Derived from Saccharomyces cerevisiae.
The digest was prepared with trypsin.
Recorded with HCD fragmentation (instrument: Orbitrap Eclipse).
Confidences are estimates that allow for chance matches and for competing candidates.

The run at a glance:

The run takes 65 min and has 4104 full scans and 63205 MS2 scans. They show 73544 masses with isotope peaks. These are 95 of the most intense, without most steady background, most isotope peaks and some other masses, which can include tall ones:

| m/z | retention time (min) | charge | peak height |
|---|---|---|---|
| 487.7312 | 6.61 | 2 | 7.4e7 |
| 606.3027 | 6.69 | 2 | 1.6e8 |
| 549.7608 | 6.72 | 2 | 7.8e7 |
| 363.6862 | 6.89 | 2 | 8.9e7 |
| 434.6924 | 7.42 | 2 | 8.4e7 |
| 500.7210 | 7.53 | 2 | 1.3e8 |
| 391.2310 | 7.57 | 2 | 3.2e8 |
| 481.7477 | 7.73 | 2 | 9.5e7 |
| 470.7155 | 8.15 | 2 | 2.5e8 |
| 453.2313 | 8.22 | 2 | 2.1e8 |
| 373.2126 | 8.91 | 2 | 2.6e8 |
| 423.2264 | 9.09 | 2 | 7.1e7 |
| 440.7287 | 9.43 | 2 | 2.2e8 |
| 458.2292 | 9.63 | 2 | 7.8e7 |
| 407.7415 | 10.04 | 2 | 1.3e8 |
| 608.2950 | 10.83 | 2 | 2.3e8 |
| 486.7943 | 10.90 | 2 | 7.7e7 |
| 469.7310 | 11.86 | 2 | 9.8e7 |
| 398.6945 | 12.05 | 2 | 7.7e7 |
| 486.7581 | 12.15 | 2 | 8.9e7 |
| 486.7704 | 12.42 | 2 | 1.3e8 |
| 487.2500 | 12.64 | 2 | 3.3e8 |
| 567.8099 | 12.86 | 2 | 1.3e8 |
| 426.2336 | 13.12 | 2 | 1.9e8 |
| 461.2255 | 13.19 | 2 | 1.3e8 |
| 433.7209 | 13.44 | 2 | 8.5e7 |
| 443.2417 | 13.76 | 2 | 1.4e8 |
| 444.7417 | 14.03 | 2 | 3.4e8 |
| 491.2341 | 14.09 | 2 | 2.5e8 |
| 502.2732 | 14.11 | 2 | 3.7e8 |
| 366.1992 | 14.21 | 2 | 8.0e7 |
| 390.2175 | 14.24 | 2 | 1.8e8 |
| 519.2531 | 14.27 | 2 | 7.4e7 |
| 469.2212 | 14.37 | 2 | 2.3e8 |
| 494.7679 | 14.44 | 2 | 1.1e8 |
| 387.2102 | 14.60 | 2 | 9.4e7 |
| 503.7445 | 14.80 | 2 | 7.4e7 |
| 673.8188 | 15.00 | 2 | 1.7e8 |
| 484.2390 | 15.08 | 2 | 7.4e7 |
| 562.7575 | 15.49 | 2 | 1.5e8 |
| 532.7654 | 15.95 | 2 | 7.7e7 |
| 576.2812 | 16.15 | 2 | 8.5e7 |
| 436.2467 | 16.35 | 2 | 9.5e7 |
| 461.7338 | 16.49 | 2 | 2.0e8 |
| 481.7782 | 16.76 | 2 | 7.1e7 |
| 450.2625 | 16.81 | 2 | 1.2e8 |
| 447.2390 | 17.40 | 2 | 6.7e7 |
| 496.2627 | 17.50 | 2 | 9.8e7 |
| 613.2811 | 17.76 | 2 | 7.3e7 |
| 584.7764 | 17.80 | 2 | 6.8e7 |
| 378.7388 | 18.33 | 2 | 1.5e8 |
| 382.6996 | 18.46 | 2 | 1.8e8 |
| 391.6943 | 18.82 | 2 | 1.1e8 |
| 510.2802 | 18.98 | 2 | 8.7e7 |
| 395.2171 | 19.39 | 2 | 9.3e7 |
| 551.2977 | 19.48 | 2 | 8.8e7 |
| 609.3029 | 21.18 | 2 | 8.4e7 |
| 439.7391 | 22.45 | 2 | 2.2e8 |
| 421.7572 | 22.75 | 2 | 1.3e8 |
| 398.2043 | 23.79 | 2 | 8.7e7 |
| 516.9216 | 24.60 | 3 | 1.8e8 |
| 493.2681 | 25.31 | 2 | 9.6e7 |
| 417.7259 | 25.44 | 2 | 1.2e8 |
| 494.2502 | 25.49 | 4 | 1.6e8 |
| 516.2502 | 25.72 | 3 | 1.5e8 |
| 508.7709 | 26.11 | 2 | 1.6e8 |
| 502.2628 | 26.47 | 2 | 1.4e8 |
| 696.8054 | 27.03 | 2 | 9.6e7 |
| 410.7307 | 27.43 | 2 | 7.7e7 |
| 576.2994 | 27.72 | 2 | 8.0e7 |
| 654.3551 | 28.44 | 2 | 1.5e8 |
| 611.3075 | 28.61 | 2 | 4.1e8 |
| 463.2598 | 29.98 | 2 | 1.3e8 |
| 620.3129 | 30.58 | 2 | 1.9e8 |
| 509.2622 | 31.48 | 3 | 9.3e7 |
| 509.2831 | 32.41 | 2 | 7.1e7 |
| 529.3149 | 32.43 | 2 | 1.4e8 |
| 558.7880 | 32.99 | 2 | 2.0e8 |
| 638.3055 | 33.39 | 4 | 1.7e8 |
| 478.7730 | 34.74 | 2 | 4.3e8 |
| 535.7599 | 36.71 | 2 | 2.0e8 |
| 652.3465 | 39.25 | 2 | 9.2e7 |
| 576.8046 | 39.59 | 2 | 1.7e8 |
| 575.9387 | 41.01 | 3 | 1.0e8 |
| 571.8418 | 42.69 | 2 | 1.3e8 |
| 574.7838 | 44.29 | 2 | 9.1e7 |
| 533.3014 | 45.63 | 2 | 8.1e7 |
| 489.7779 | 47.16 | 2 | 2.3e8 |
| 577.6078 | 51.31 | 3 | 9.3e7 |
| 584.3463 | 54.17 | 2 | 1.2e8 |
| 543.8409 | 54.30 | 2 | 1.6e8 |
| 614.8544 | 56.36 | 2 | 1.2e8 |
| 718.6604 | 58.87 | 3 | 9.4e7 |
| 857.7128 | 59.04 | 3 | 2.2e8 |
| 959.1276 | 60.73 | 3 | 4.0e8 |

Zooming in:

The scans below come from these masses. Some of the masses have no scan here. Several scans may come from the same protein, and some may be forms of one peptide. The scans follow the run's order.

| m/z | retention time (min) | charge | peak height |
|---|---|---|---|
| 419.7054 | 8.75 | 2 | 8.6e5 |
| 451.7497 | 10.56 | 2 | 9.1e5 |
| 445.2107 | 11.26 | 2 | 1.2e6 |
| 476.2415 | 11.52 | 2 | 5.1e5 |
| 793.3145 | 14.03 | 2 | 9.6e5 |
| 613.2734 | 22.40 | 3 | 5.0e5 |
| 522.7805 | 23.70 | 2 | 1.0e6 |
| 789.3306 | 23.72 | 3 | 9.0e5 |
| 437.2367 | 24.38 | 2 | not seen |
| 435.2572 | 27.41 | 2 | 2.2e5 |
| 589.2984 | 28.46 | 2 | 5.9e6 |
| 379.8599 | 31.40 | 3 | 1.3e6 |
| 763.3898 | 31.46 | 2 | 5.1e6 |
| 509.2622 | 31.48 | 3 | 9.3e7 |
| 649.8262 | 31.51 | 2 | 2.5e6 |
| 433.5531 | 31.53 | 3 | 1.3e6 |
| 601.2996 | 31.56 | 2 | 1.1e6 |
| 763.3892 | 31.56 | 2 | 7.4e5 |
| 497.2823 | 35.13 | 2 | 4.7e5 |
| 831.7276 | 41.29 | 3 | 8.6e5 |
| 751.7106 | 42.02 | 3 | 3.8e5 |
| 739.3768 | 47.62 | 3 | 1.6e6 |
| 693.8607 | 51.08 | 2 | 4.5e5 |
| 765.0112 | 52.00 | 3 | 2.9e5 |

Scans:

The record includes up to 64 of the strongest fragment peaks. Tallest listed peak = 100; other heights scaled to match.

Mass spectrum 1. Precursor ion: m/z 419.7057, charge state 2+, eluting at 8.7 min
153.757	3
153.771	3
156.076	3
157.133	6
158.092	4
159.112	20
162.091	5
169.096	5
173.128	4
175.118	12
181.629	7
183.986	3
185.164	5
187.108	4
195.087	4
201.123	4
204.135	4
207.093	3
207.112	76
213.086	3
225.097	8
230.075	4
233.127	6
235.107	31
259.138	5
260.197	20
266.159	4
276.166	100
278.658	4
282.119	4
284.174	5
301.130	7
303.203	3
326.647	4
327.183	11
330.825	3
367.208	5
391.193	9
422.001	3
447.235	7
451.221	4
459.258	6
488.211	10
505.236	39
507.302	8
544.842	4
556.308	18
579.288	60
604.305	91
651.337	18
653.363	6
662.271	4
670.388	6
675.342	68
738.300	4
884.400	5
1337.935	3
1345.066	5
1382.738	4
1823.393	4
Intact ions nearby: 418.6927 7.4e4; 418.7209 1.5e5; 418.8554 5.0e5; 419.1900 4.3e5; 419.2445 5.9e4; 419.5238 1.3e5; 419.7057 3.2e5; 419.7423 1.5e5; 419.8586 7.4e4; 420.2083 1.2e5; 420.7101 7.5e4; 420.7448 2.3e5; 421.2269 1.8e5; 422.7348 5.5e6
ID: YAVNDTR (confidence 0.99)
Protein: Cell division control protein 1 (CDC1, P40986)
Peak labels: 158.092 y1-NH3, 175.118 y1, 207.112 a2, 230.075 int ND, 235.107 b2, 259.138 y2-NH3, 276.166 y2, 391.193 y3, 488.211 y4-NH3, 505.236 y4, 604.305 y5, 675.342 y6

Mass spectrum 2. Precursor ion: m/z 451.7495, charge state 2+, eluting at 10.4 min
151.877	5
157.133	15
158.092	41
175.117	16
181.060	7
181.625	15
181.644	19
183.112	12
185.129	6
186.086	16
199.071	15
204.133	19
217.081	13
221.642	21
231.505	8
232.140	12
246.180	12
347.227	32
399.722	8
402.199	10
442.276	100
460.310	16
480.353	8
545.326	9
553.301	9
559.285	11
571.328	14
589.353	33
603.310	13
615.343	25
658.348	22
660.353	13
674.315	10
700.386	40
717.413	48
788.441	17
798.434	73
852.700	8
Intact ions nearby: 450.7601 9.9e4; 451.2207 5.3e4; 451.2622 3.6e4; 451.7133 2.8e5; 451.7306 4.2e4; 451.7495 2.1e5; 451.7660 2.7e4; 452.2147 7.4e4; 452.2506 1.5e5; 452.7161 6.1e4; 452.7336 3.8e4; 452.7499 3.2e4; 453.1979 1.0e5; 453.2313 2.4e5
ID: NAQEITVK (confidence 0.99)
Protein: Cell division control protein 1 (CDC1, P40986)
Peak labels: 158.092 a2, 186.086 b2, 246.180 y2, 347.227 y3, 460.310 y4, 589.353 y5, 700.386 y6-NH3, 717.413 y6, 788.441 y7

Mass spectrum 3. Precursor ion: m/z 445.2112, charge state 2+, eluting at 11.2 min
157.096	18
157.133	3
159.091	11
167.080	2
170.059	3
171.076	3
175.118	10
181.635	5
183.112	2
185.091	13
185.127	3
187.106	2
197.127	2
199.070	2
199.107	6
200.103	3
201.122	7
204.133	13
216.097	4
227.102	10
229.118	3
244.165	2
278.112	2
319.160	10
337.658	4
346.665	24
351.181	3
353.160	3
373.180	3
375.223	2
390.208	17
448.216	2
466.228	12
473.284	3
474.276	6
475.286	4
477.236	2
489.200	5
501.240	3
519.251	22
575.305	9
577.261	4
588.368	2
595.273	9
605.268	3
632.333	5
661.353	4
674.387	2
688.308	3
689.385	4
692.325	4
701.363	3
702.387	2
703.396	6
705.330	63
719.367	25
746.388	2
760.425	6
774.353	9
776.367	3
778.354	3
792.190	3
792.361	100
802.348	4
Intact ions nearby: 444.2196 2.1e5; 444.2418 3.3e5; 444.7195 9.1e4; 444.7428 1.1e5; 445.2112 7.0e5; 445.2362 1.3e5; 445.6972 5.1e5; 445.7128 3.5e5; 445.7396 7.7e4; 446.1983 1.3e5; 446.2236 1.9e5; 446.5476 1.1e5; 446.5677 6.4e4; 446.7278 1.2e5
ID: PSWESQR (confidence 0.99)
Protein: Inner nuclear membrane protein HEH2 (HEH2, Q03281)
Peak labels: 157.096 a2, 159.091 imm. W, 167.080 b2-H2O, 175.118 y1, 185.091 b2, 216.097 int SQ, 353.160 b3-H2O, 373.180 y3-NH3, 390.208 y3, 501.240 y4-H2O, 519.251 y4, 688.308 y5-NH3, 705.330 y5, 774.353 y6-H2O, 792.361 y6

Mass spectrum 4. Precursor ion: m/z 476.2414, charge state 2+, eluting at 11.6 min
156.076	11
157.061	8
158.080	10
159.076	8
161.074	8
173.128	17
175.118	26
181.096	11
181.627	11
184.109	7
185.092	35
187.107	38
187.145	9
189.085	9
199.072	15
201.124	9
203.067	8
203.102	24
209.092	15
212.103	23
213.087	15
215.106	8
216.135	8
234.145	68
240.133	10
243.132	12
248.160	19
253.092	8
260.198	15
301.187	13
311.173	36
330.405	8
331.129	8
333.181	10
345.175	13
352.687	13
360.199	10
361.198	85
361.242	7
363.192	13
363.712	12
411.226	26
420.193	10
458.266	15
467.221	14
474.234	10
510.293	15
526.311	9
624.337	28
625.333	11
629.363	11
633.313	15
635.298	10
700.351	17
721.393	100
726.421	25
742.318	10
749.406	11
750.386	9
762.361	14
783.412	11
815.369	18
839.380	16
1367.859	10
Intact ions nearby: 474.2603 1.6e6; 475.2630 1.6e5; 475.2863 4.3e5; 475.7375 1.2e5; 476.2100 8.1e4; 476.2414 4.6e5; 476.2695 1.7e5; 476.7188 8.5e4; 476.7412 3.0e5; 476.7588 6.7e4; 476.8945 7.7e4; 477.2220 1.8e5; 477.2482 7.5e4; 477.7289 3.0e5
ID: ETPNVYTK (confidence 0.98)
Protein: Midasin (MDN1, Q12019)
Peak labels: 203.102 a2, 213.087 b2-H2O, 248.160 y2, 311.173 int PNV, 352.687 y6-NH3++, 361.198 y6++, 411.226 y3, 474.234 int PNVY, 510.293 y4, 624.337 y5, 721.393 y6

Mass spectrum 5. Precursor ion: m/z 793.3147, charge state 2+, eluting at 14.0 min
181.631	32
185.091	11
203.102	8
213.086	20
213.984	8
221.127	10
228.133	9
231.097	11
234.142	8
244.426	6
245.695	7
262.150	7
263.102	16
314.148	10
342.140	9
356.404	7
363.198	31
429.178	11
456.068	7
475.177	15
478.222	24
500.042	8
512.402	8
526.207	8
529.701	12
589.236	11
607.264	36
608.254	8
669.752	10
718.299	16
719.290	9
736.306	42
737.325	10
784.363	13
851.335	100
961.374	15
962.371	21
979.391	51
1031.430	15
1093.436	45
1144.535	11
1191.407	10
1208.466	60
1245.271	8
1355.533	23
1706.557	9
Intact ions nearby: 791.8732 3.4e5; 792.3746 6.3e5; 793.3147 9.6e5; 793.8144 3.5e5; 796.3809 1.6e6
ID: ETFDNQDEEDTSR (confidence 0.99)
Protein: Inner nuclear membrane protein HEH2 (HEH2, Q03281)
Peak labels: 203.102 a2, 213.086 b2-H2O, 231.097 b2, 262.150 y2, 263.102 int FD, 363.198 y3, 475.177 b4-H2O, 478.222 y4, 607.264 y5, 669.752 y11-NH3++, 718.299 y6-H2O, 719.290 y6-NH3, 736.306 y6, 851.335 y7, 961.374 y8-H2O, 962.371 y8-NH3, 979.391 y8, 1093.436 y9, 1208.466 y10, 1355.533 y11

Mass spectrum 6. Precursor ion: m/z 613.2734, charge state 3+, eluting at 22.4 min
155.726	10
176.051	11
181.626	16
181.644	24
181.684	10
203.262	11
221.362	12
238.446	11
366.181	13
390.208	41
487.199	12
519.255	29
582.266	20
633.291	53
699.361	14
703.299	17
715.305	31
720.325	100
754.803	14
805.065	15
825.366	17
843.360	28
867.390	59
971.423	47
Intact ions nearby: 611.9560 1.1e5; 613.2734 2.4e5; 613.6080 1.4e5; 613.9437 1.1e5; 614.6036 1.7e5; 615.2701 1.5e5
ID: EVHSFDQQFSNESGAR (confidence 0.99)
Protein: Midasin (MDN1, Q12019)
Peak labels: 366.181 b3, 390.208 y4, 519.255 y5, 582.266 b5-H2O, 633.291 y6, 703.299 y7-NH3, 715.305 b6, 720.325 y7, 825.366 b7-H2O, 843.360 b7, 867.390 y8, 971.423 b8

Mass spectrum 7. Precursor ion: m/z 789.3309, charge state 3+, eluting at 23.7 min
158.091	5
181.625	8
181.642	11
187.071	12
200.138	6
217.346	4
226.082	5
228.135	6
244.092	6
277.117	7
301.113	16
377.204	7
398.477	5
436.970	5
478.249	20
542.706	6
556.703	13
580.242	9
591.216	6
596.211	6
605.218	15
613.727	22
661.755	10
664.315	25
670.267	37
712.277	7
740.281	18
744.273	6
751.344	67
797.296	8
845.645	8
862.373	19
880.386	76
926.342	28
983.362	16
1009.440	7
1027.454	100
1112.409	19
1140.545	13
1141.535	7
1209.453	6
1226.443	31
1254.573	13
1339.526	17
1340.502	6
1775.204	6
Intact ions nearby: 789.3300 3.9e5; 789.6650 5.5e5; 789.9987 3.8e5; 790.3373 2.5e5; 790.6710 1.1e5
ID: NAQHEC[+57.0215]GEGENLFESGETETK (confidence 0.99)
Protein: Inner nuclear membrane protein HEH2 (HEH2, Q03281)
Peak labels: 158.091 a2, 187.071 int GE, 200.138 int NL-CO, 226.082 int EN-H2O, 228.135 int NL, 244.092 int EN, 277.117 int FE, 301.113 int GEN, 377.204 y3, 478.249 y4, 556.703 b10++, 580.242 b5, 605.218 b11-NH3++, 613.727 b11++, 661.755 b12-NH3++, 664.315 y6, 670.267 b12++, 712.277 a6, 740.281 b6, 751.344 y7, 797.296 b7, 862.373 y8-H2O, 880.386 y8, 926.342 b8, 983.362 b9, 1009.440 y9-H2O, 1027.454 y9, 1112.409 b10, 1140.545 y10, 1226.443 b11, 1254.573 y11, 1339.526 b12

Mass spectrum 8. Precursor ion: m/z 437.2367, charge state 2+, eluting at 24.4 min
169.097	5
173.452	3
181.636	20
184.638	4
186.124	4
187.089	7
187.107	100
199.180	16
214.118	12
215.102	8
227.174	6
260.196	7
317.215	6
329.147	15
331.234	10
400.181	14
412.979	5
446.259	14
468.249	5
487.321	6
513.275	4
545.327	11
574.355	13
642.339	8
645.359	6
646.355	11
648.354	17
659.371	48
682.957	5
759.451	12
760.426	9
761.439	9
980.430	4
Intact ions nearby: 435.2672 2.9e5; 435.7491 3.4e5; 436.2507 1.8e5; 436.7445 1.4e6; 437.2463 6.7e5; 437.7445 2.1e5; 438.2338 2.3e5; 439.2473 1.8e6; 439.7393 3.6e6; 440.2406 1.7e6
ID: DVNVDALK (confidence 0.99)
Protein: Midasin (MDN1, Q12019)
Peak labels: 186.124 int VN-CO, 187.107 a2, 214.118 int VN, 215.102 b2, 260.196 y2, 329.147 b3, 331.234 y3, 400.181 int NVDA, 446.259 y4, 545.327 y5, 642.339 y6-NH3, 659.371 y6

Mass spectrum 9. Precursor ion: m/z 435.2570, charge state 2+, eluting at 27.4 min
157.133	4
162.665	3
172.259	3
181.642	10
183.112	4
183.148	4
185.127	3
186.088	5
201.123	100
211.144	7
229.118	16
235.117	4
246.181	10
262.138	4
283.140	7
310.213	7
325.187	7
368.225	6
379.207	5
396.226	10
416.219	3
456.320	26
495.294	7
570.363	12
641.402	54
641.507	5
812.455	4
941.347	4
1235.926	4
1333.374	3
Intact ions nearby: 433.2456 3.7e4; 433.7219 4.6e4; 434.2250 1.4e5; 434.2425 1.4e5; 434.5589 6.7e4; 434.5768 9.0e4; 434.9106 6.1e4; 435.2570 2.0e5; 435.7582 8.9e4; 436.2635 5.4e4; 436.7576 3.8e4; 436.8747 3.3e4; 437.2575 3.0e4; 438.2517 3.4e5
ID: DLANPIVK (confidence 0.98)
Protein: Midasin (MDN1, Q12019)
Peak labels: 183.148 int PI-CO, 186.088 int AN, 201.123 a2, 211.144 int PI, 229.118 b2, 246.181 y2, 283.140 int ANP, 310.213 int PIV, 325.187 int NPI, 396.226 int LANP, 456.320 y4, 570.363 y5, 641.402 y6

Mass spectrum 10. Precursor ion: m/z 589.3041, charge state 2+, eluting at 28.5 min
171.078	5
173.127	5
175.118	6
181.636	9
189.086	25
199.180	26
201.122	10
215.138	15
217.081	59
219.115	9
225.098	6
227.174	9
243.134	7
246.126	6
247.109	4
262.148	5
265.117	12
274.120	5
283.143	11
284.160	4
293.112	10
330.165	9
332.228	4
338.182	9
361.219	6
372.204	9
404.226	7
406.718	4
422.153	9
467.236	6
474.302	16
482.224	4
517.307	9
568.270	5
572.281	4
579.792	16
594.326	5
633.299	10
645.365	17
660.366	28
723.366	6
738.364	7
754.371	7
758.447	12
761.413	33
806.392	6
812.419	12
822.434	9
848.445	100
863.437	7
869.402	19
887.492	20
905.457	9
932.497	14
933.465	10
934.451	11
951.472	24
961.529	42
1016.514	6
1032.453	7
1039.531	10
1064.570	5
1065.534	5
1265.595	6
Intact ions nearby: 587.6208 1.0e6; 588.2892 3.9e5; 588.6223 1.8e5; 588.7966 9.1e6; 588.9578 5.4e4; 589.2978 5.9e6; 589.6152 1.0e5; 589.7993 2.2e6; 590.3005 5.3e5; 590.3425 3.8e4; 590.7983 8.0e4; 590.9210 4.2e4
ID: SEISTADLVSR (confidence 0.99)
Protein: Midasin (MDN1, Q12019)
Peak labels: 173.127 int IS-CO, 175.118 y1, 189.086 a2, 201.122 int IS, 215.138 int EI-CO, 217.081 b2, 243.134 int EI, 262.148 y2, 330.165 b3, 361.219 y3, 372.204 y7-H2O++, 474.302 y4, 660.366 y6, 761.413 y7, 848.445 y8, 961.529 y9
Probably mixed in: YEELQITAGR, charge 2, m/z 590.30; its peaks: 293.112 b2, 404.226 y4, 422.153 b3, 517.307 y5, 645.365 y6, 758.447 y7, 887.492 y8

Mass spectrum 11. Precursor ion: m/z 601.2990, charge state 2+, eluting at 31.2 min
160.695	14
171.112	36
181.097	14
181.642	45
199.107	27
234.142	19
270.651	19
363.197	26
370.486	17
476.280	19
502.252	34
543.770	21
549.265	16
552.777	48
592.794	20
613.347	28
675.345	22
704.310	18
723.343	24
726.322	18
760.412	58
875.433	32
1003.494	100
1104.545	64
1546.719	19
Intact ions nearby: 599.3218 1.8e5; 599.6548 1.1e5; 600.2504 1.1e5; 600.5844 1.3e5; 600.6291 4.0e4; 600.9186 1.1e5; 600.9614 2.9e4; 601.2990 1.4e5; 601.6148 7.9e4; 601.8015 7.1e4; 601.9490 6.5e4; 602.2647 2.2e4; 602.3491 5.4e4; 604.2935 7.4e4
ID: PTGADFHITSR (confidence 0.99)
Protein: Protein MRH1 (MRH1, Q12117) (or a close relative)
Peak labels: 171.112 a2, 181.097 b2-H2O, 199.107 b2, 363.197 y3, 476.280 y4, 502.252 y9++, 543.770 y10-H2O++, 552.777 y10++, 592.794 precursor-NH3++, 613.347 y5, 726.322 b7, 760.412 y6, 875.433 y7, 1003.494 y9, 1104.545 y10

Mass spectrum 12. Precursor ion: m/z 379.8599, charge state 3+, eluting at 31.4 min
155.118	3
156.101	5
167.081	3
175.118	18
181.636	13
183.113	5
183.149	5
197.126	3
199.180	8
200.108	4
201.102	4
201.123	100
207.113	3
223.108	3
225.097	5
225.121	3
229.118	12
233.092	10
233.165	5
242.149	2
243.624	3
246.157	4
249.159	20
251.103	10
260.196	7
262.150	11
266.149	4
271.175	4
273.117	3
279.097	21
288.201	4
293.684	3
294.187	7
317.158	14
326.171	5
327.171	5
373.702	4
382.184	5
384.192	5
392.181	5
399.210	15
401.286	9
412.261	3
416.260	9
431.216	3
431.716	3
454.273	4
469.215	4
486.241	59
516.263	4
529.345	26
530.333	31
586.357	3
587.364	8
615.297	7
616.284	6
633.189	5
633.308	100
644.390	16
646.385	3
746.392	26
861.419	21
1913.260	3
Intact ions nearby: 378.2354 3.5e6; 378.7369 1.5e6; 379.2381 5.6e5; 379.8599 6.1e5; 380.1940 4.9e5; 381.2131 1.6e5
ID: LYDIFSHSR (confidence 0.99)
Protein: Inner nuclear membrane protein HEH2 (HEH2, Q03281)
Peak labels: 175.118 y1, 200.108 y3++, 201.123 int DI-CO, 225.097 int SH, 229.118 int DI, 243.624 y4++, 249.159 a2, 251.103 int YD-CO, 262.150 y2, 279.097 int YD, 317.158 y5++, 373.702 y6++, 382.184 y3-NH3, 392.181 b3, 399.210 y3, 431.216 y7++, 431.716 y7++ isotope, 469.215 y4-NH3, 486.241 y4, 615.297 y5-H2O, 616.284 y5-NH3, 633.308 y5, 746.392 y6, 861.419 y7

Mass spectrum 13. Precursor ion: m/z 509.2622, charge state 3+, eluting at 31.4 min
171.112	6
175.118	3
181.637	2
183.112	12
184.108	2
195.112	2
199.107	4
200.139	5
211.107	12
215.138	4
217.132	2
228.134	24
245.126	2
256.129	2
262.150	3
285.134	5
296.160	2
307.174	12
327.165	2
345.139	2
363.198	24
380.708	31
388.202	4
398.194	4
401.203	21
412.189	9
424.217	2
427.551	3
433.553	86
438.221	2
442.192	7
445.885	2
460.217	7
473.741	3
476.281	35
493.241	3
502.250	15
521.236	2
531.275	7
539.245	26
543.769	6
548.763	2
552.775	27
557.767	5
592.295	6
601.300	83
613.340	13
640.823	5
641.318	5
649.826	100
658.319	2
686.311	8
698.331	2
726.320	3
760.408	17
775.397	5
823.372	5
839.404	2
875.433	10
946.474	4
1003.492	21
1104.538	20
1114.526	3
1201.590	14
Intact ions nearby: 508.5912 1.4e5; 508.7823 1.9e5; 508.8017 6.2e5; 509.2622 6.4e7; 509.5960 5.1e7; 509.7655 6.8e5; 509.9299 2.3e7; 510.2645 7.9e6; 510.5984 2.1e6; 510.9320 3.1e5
Against scan 11, the neutral mass is about 324.18 Da heavier. Shared peaks include that scan's y4, y5, y6, y7, y9, y9++, y10 and y10++.
ID: INPPTGADFHITSR (confidence 0.99)
Protein: Protein MRH1 (MRH1, Q12117) (or a close relative)
Peak labels: 171.112 int PT-CO, 175.118 y1, 195.112 int PP, 199.107 int PT, 200.139 a2, 211.107 b2-NH3, 215.138 int IT, 228.134 b2, 245.126 y2-NH3, 256.129 int PTG, 262.150 y2, 285.134 int FH, 296.160 int PPT, 307.174 y5++, 327.165 int PTGA, 345.139 int TGAD, 363.198 y3, 380.708 y6++, 401.203 y11+++, 424.217 int PPTGA, 433.553 y12+++, 438.221 y7++, 442.192 int PTGAD, 473.741 y8++, 476.281 y4, 493.241 y9-H2O++, 502.250 y9++, 539.245 int PPTGAD, 543.769 y10-H2O++, 552.775 y10++, 592.295 y11-H2O++, 601.300 y11++, 613.340 y5, 640.823 y12-H2O++, 641.318 y12-NH3++, 649.826 y12++, 698.331 y13-NH3++, 760.408 y6, 875.433 y7, 946.474 y8, 1003.492 y9, 1104.538 y10, 1201.590 y11

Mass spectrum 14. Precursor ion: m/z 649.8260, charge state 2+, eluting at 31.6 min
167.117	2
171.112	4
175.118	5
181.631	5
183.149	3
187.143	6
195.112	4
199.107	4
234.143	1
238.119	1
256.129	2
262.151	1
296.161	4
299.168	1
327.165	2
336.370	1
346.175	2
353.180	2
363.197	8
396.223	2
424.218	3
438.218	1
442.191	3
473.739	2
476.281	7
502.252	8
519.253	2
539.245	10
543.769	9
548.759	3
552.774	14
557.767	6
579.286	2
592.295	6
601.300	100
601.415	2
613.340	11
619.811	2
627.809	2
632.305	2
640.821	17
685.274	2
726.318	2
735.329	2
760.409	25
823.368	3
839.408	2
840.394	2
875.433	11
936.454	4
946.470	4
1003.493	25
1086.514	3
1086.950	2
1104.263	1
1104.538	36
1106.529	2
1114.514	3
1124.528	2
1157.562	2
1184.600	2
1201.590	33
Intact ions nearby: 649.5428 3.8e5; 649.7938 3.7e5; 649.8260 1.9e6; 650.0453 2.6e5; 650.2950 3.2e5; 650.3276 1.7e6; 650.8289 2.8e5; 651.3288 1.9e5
Against scan 11, the neutral mass is about 97.05 Da heavier. Recurring here: that scan's y4, y5, y6, y7, y9, y9++, y10 and y10++. Moved by the same mass: scan 11's b2 to 296.161 (b3 here), b7 to 823.368 (b8 here).
ID: PPTGADFHITSR (confidence 0.99)
Protein: Protein MRH1 (MRH1, Q12117) (or a close relative)
Peak labels: 167.117 a2, 171.112 int PT-CO, 175.118 y1, 195.112 b2, 199.107 int PT, 238.119 int PTG-H2O, 256.129 int PTG, 262.151 y2, 296.161 b3, 327.165 int PTGA, 346.175 y3-NH3, 353.180 b4, 363.197 y3, 396.223 a5, 424.218 b5, 438.218 y7++, 442.191 int PTGAD, 473.739 y8++, 476.281 y4, 502.252 y9++, 519.253 b10++, 539.245 b6, 543.769 y10-H2O++, 552.774 y10++, 592.295 y11-H2O++, 601.300 y11++, 613.340 y5, 640.821 precursor-H2O++, 760.409 y6, 823.368 b8, 875.433 y7, 936.454 b9, 946.470 y8, 1003.493 y9, 1104.538 y10, 1106.529 b11-H2O, 1124.528 b11, 1201.590 y11

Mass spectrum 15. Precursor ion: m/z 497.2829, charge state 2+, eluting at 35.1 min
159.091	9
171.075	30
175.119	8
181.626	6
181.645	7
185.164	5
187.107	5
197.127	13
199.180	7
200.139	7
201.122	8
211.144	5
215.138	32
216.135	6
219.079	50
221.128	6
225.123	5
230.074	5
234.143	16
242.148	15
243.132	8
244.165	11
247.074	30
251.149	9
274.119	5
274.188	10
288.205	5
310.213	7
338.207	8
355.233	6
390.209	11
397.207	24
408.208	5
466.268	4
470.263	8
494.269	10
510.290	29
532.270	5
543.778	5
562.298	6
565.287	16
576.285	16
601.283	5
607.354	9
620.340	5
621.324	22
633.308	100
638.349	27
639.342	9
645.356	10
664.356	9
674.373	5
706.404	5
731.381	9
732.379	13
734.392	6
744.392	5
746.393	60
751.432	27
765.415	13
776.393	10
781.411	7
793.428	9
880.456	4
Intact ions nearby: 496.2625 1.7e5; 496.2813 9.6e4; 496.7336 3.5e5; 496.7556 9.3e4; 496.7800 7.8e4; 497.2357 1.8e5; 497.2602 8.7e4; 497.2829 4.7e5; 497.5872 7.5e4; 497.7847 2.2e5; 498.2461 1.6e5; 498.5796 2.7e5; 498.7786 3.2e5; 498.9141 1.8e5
ID: ELLQLYSK (confidence 0.99)
Protein: Midasin (MDN1, Q12019)
Peak labels: 215.138 a2, 216.135 y2-H2O, 225.123 b2-H2O, 234.143 y2, 243.132 b2, 338.207 b3-H2O, 355.233 int LLQ, 397.207 y3, 466.268 b4-H2O, 510.290 y4, 620.340 y5-H2O, 621.324 y5-NH3, 638.349 y5, 751.432 y6

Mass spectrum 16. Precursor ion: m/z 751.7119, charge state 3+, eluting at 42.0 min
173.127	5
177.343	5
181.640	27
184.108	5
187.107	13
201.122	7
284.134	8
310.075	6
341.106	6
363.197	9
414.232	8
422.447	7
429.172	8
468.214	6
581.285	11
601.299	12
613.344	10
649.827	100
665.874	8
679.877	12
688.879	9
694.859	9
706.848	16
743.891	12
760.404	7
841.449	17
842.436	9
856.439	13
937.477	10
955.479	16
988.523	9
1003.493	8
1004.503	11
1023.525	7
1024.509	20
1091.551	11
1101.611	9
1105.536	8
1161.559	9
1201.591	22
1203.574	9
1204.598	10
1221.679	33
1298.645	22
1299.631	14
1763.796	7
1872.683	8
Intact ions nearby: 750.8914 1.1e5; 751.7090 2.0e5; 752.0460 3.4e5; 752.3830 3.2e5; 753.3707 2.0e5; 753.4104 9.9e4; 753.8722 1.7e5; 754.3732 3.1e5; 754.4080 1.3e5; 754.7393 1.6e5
ID: GGNEAIK[+58.0055]INPPTGADFHITSR (confidence 0.40)
Protein: Protein MRH1 (MRH1, Q12117) (or a close relative), if the peptide is right
Peak labels: 341.106 b4-NH3, 363.197 y3, 414.232 int K[+58.0055]IN, 429.172 b5, 601.299 y11++, 613.344 y5, 649.827 y12++, 706.848 y13++, 760.404 y6, 856.439 y15++, 937.477 b9-H2O, 955.479 b9, 1003.493 y9, 1004.503 y18-NH3++, 1201.591 y11, 1298.645 y12

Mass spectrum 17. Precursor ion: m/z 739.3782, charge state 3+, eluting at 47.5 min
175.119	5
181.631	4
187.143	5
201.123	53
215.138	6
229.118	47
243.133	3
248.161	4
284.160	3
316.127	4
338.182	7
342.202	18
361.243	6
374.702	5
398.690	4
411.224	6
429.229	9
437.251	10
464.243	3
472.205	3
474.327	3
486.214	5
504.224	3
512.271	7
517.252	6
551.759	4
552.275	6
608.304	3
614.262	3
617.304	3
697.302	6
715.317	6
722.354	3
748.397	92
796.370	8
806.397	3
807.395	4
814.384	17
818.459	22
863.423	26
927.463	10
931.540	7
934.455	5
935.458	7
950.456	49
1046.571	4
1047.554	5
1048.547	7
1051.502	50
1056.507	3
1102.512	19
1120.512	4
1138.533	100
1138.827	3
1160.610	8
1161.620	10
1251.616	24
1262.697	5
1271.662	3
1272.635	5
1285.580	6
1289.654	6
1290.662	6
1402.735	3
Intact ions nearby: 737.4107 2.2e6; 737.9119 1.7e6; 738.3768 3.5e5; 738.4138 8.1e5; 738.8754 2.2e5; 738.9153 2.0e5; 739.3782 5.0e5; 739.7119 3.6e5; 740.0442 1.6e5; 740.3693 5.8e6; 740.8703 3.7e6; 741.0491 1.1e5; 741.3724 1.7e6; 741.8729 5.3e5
ID: GHQYQTVIENDISQEILTK (confidence 0.99)
Protein: Cell division control protein 1 (CDC1, P40986)
Peak labels: 248.161 y2, 361.243 y3, 398.690 b7-H2O++, 464.243 b8++, 474.327 y4, 486.214 b4, 614.262 b5, 697.302 b6-H2O, 715.317 b6, 796.370 b7-H2O, 814.384 b7, 818.459 y7, 927.463 b8, 931.540 y8, 1046.571 y9, 1056.507 b9, 1160.610 y10, 1161.620 y10 isotope, 1271.662 y11-H2O, 1272.635 y11-NH3, 1285.580 b11, 1289.654 y11, 1290.662 y11 isotope, 1402.735 y12
Probably mixed in: DILSTSDPVDVYR, charge 2, m/z 740.37; its peaks: 175.119 y1, 229.118 b2, 338.182 y2, 342.202 b3, 437.251 y3, 552.275 y4, 748.397 y6, 863.423 y7, 950.456 y8, 1051.502 y9, 1138.533 y10, 1251.616 y11

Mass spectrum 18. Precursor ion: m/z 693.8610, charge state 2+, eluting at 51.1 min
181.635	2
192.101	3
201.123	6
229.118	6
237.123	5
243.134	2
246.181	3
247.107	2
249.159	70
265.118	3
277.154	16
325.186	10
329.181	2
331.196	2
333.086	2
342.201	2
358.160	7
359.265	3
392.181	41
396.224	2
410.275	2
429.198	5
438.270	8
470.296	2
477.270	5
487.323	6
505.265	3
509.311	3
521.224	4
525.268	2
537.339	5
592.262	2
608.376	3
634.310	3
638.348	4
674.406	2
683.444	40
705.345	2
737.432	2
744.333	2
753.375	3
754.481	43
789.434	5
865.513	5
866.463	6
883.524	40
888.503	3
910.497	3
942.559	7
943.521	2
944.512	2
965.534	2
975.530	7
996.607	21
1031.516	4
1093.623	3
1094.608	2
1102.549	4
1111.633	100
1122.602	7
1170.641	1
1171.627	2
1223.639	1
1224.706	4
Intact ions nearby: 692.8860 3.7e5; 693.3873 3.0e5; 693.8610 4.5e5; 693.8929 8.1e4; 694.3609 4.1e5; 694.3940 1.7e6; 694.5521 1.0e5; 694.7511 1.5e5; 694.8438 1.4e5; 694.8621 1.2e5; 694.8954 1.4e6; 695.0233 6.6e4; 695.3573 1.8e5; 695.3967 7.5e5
ID: YTFSVDTAELIK (confidence 0.90)
Protein: Midasin (MDN1, Q12019)
Peak labels: 237.123 a2, 247.107 b2-H2O, 265.118 b2, 674.406 y6, 789.434 y7, 888.503 y8, 975.530 y9, 1122.602 y10, 1223.639 y11

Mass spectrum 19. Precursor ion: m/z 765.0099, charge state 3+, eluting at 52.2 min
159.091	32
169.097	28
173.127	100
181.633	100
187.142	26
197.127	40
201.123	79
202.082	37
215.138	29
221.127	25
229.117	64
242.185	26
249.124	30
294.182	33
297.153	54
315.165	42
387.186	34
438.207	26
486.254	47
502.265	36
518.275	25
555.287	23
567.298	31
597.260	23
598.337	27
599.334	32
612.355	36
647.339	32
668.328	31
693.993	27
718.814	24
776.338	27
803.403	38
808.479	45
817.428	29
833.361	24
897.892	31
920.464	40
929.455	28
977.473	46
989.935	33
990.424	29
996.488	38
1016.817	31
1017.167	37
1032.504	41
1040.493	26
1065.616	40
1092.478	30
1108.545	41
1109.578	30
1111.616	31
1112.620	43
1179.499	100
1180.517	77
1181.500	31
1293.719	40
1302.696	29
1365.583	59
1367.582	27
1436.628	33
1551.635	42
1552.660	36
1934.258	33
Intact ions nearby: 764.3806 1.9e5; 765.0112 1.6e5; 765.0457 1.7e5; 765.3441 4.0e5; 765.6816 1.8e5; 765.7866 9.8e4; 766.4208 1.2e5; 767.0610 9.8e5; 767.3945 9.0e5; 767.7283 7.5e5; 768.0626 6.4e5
ID: NSINAELDAWSDC[+57.0215]AVESHFK (confidence 0.99)
Protein: Kynureninase (BNA5, Q05979)
Peak labels: 159.091 imm. W, 202.082 b2, 294.182 y2, 297.153 b3-H2O, 315.165 b3, 387.186 int AVES, 518.275 y4, 718.814 y12++, 776.338 y13++, 817.428 y7, 989.935 y17++, 1092.478 y9, 1179.499 y10, 1365.583 y11, 1436.628 y12, 1551.635 y13

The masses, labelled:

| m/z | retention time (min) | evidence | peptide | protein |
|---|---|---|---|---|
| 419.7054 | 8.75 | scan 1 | YAVNDTR | CDC1 |
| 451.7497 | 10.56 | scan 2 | NAQEITVK | CDC1 |
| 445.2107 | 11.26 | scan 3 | PSWESQR | HEH2 |
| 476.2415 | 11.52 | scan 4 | ETPNVYTK | MDN1 |
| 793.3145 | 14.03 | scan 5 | ETFDNQDEEDTSR | HEH2 |
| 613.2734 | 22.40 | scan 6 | EVHSFDQQFSNESGAR | MDN1 |
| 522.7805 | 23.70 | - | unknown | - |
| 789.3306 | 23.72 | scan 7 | NAQHEC[+57.0215]GEGENLFESGETETK | HEH2 |
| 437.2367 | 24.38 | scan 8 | DVNVDALK | MDN1 |
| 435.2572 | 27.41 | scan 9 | DLANPIVK | MDN1 |
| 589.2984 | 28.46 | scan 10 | SEISTADLVSR | MDN1 |
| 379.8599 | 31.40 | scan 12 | LYDIFSHSR | HEH2 |
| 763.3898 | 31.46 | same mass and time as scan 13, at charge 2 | INPPTGADFHITSR | MRH1 (or a close relative) |
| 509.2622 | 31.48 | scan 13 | INPPTGADFHITSR | MRH1 (or a close relative) |
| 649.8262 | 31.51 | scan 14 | PPTGADFHITSR | MRH1 (or a close relative) |
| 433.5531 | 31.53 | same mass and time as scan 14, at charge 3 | PPTGADFHITSR | MRH1 (or a close relative) |
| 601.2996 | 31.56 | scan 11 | PTGADFHITSR | MRH1 (or a close relative) |
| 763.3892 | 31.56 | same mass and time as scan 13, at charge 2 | INPPTGADFHITSR | MRH1 (or a close relative) |
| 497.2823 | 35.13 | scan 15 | ELLQLYSK | MDN1 |
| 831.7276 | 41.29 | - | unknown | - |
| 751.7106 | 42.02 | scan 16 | GGNEAIK[+58.0055]INPPTGADFHITSR (only a guess) | MRH1 (or a close relative), if the peptide is right |
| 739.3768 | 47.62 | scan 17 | GHQYQTVIENDISQEILTK | CDC1 |
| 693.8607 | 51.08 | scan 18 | YTFSVDTAELIK | MDN1 |
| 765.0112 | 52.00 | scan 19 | NSINAELDAWSDC[+57.0215]AVESHFK | BNA5 |

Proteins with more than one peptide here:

- Scans 1, 2 and 17: 3 peptides of Cell division control protein 1 (CDC1, P40986). These scans cover residues 286-304, 333-340 and 458-464 of its 491 residues.
- Scans 3, 5, 7 and 12: 4 peptides of Inner nuclear membrane protein HEH2 (HEH2, Q03281). These scans cover residues 269-281 and 446-482 of its 663 residues.
- Scans 4, 6, 8, 9, 10, 15 and 18: 7 peptides of Midasin (MDN1, Q12019). These scans cover residues 1440-1447, 1586-1593, 2720-2731, 3515-3522, 3640-3647, 4636-4646 and 4754-4769 of its 4910 residues.
- Scans 11, 13 and 14: 3 peptides of Protein MRH1 (MRH1, Q12117). These scans cover residues 18-31 of its 320 residues. Each could also come from a close relative. Scan 16 may belong here too.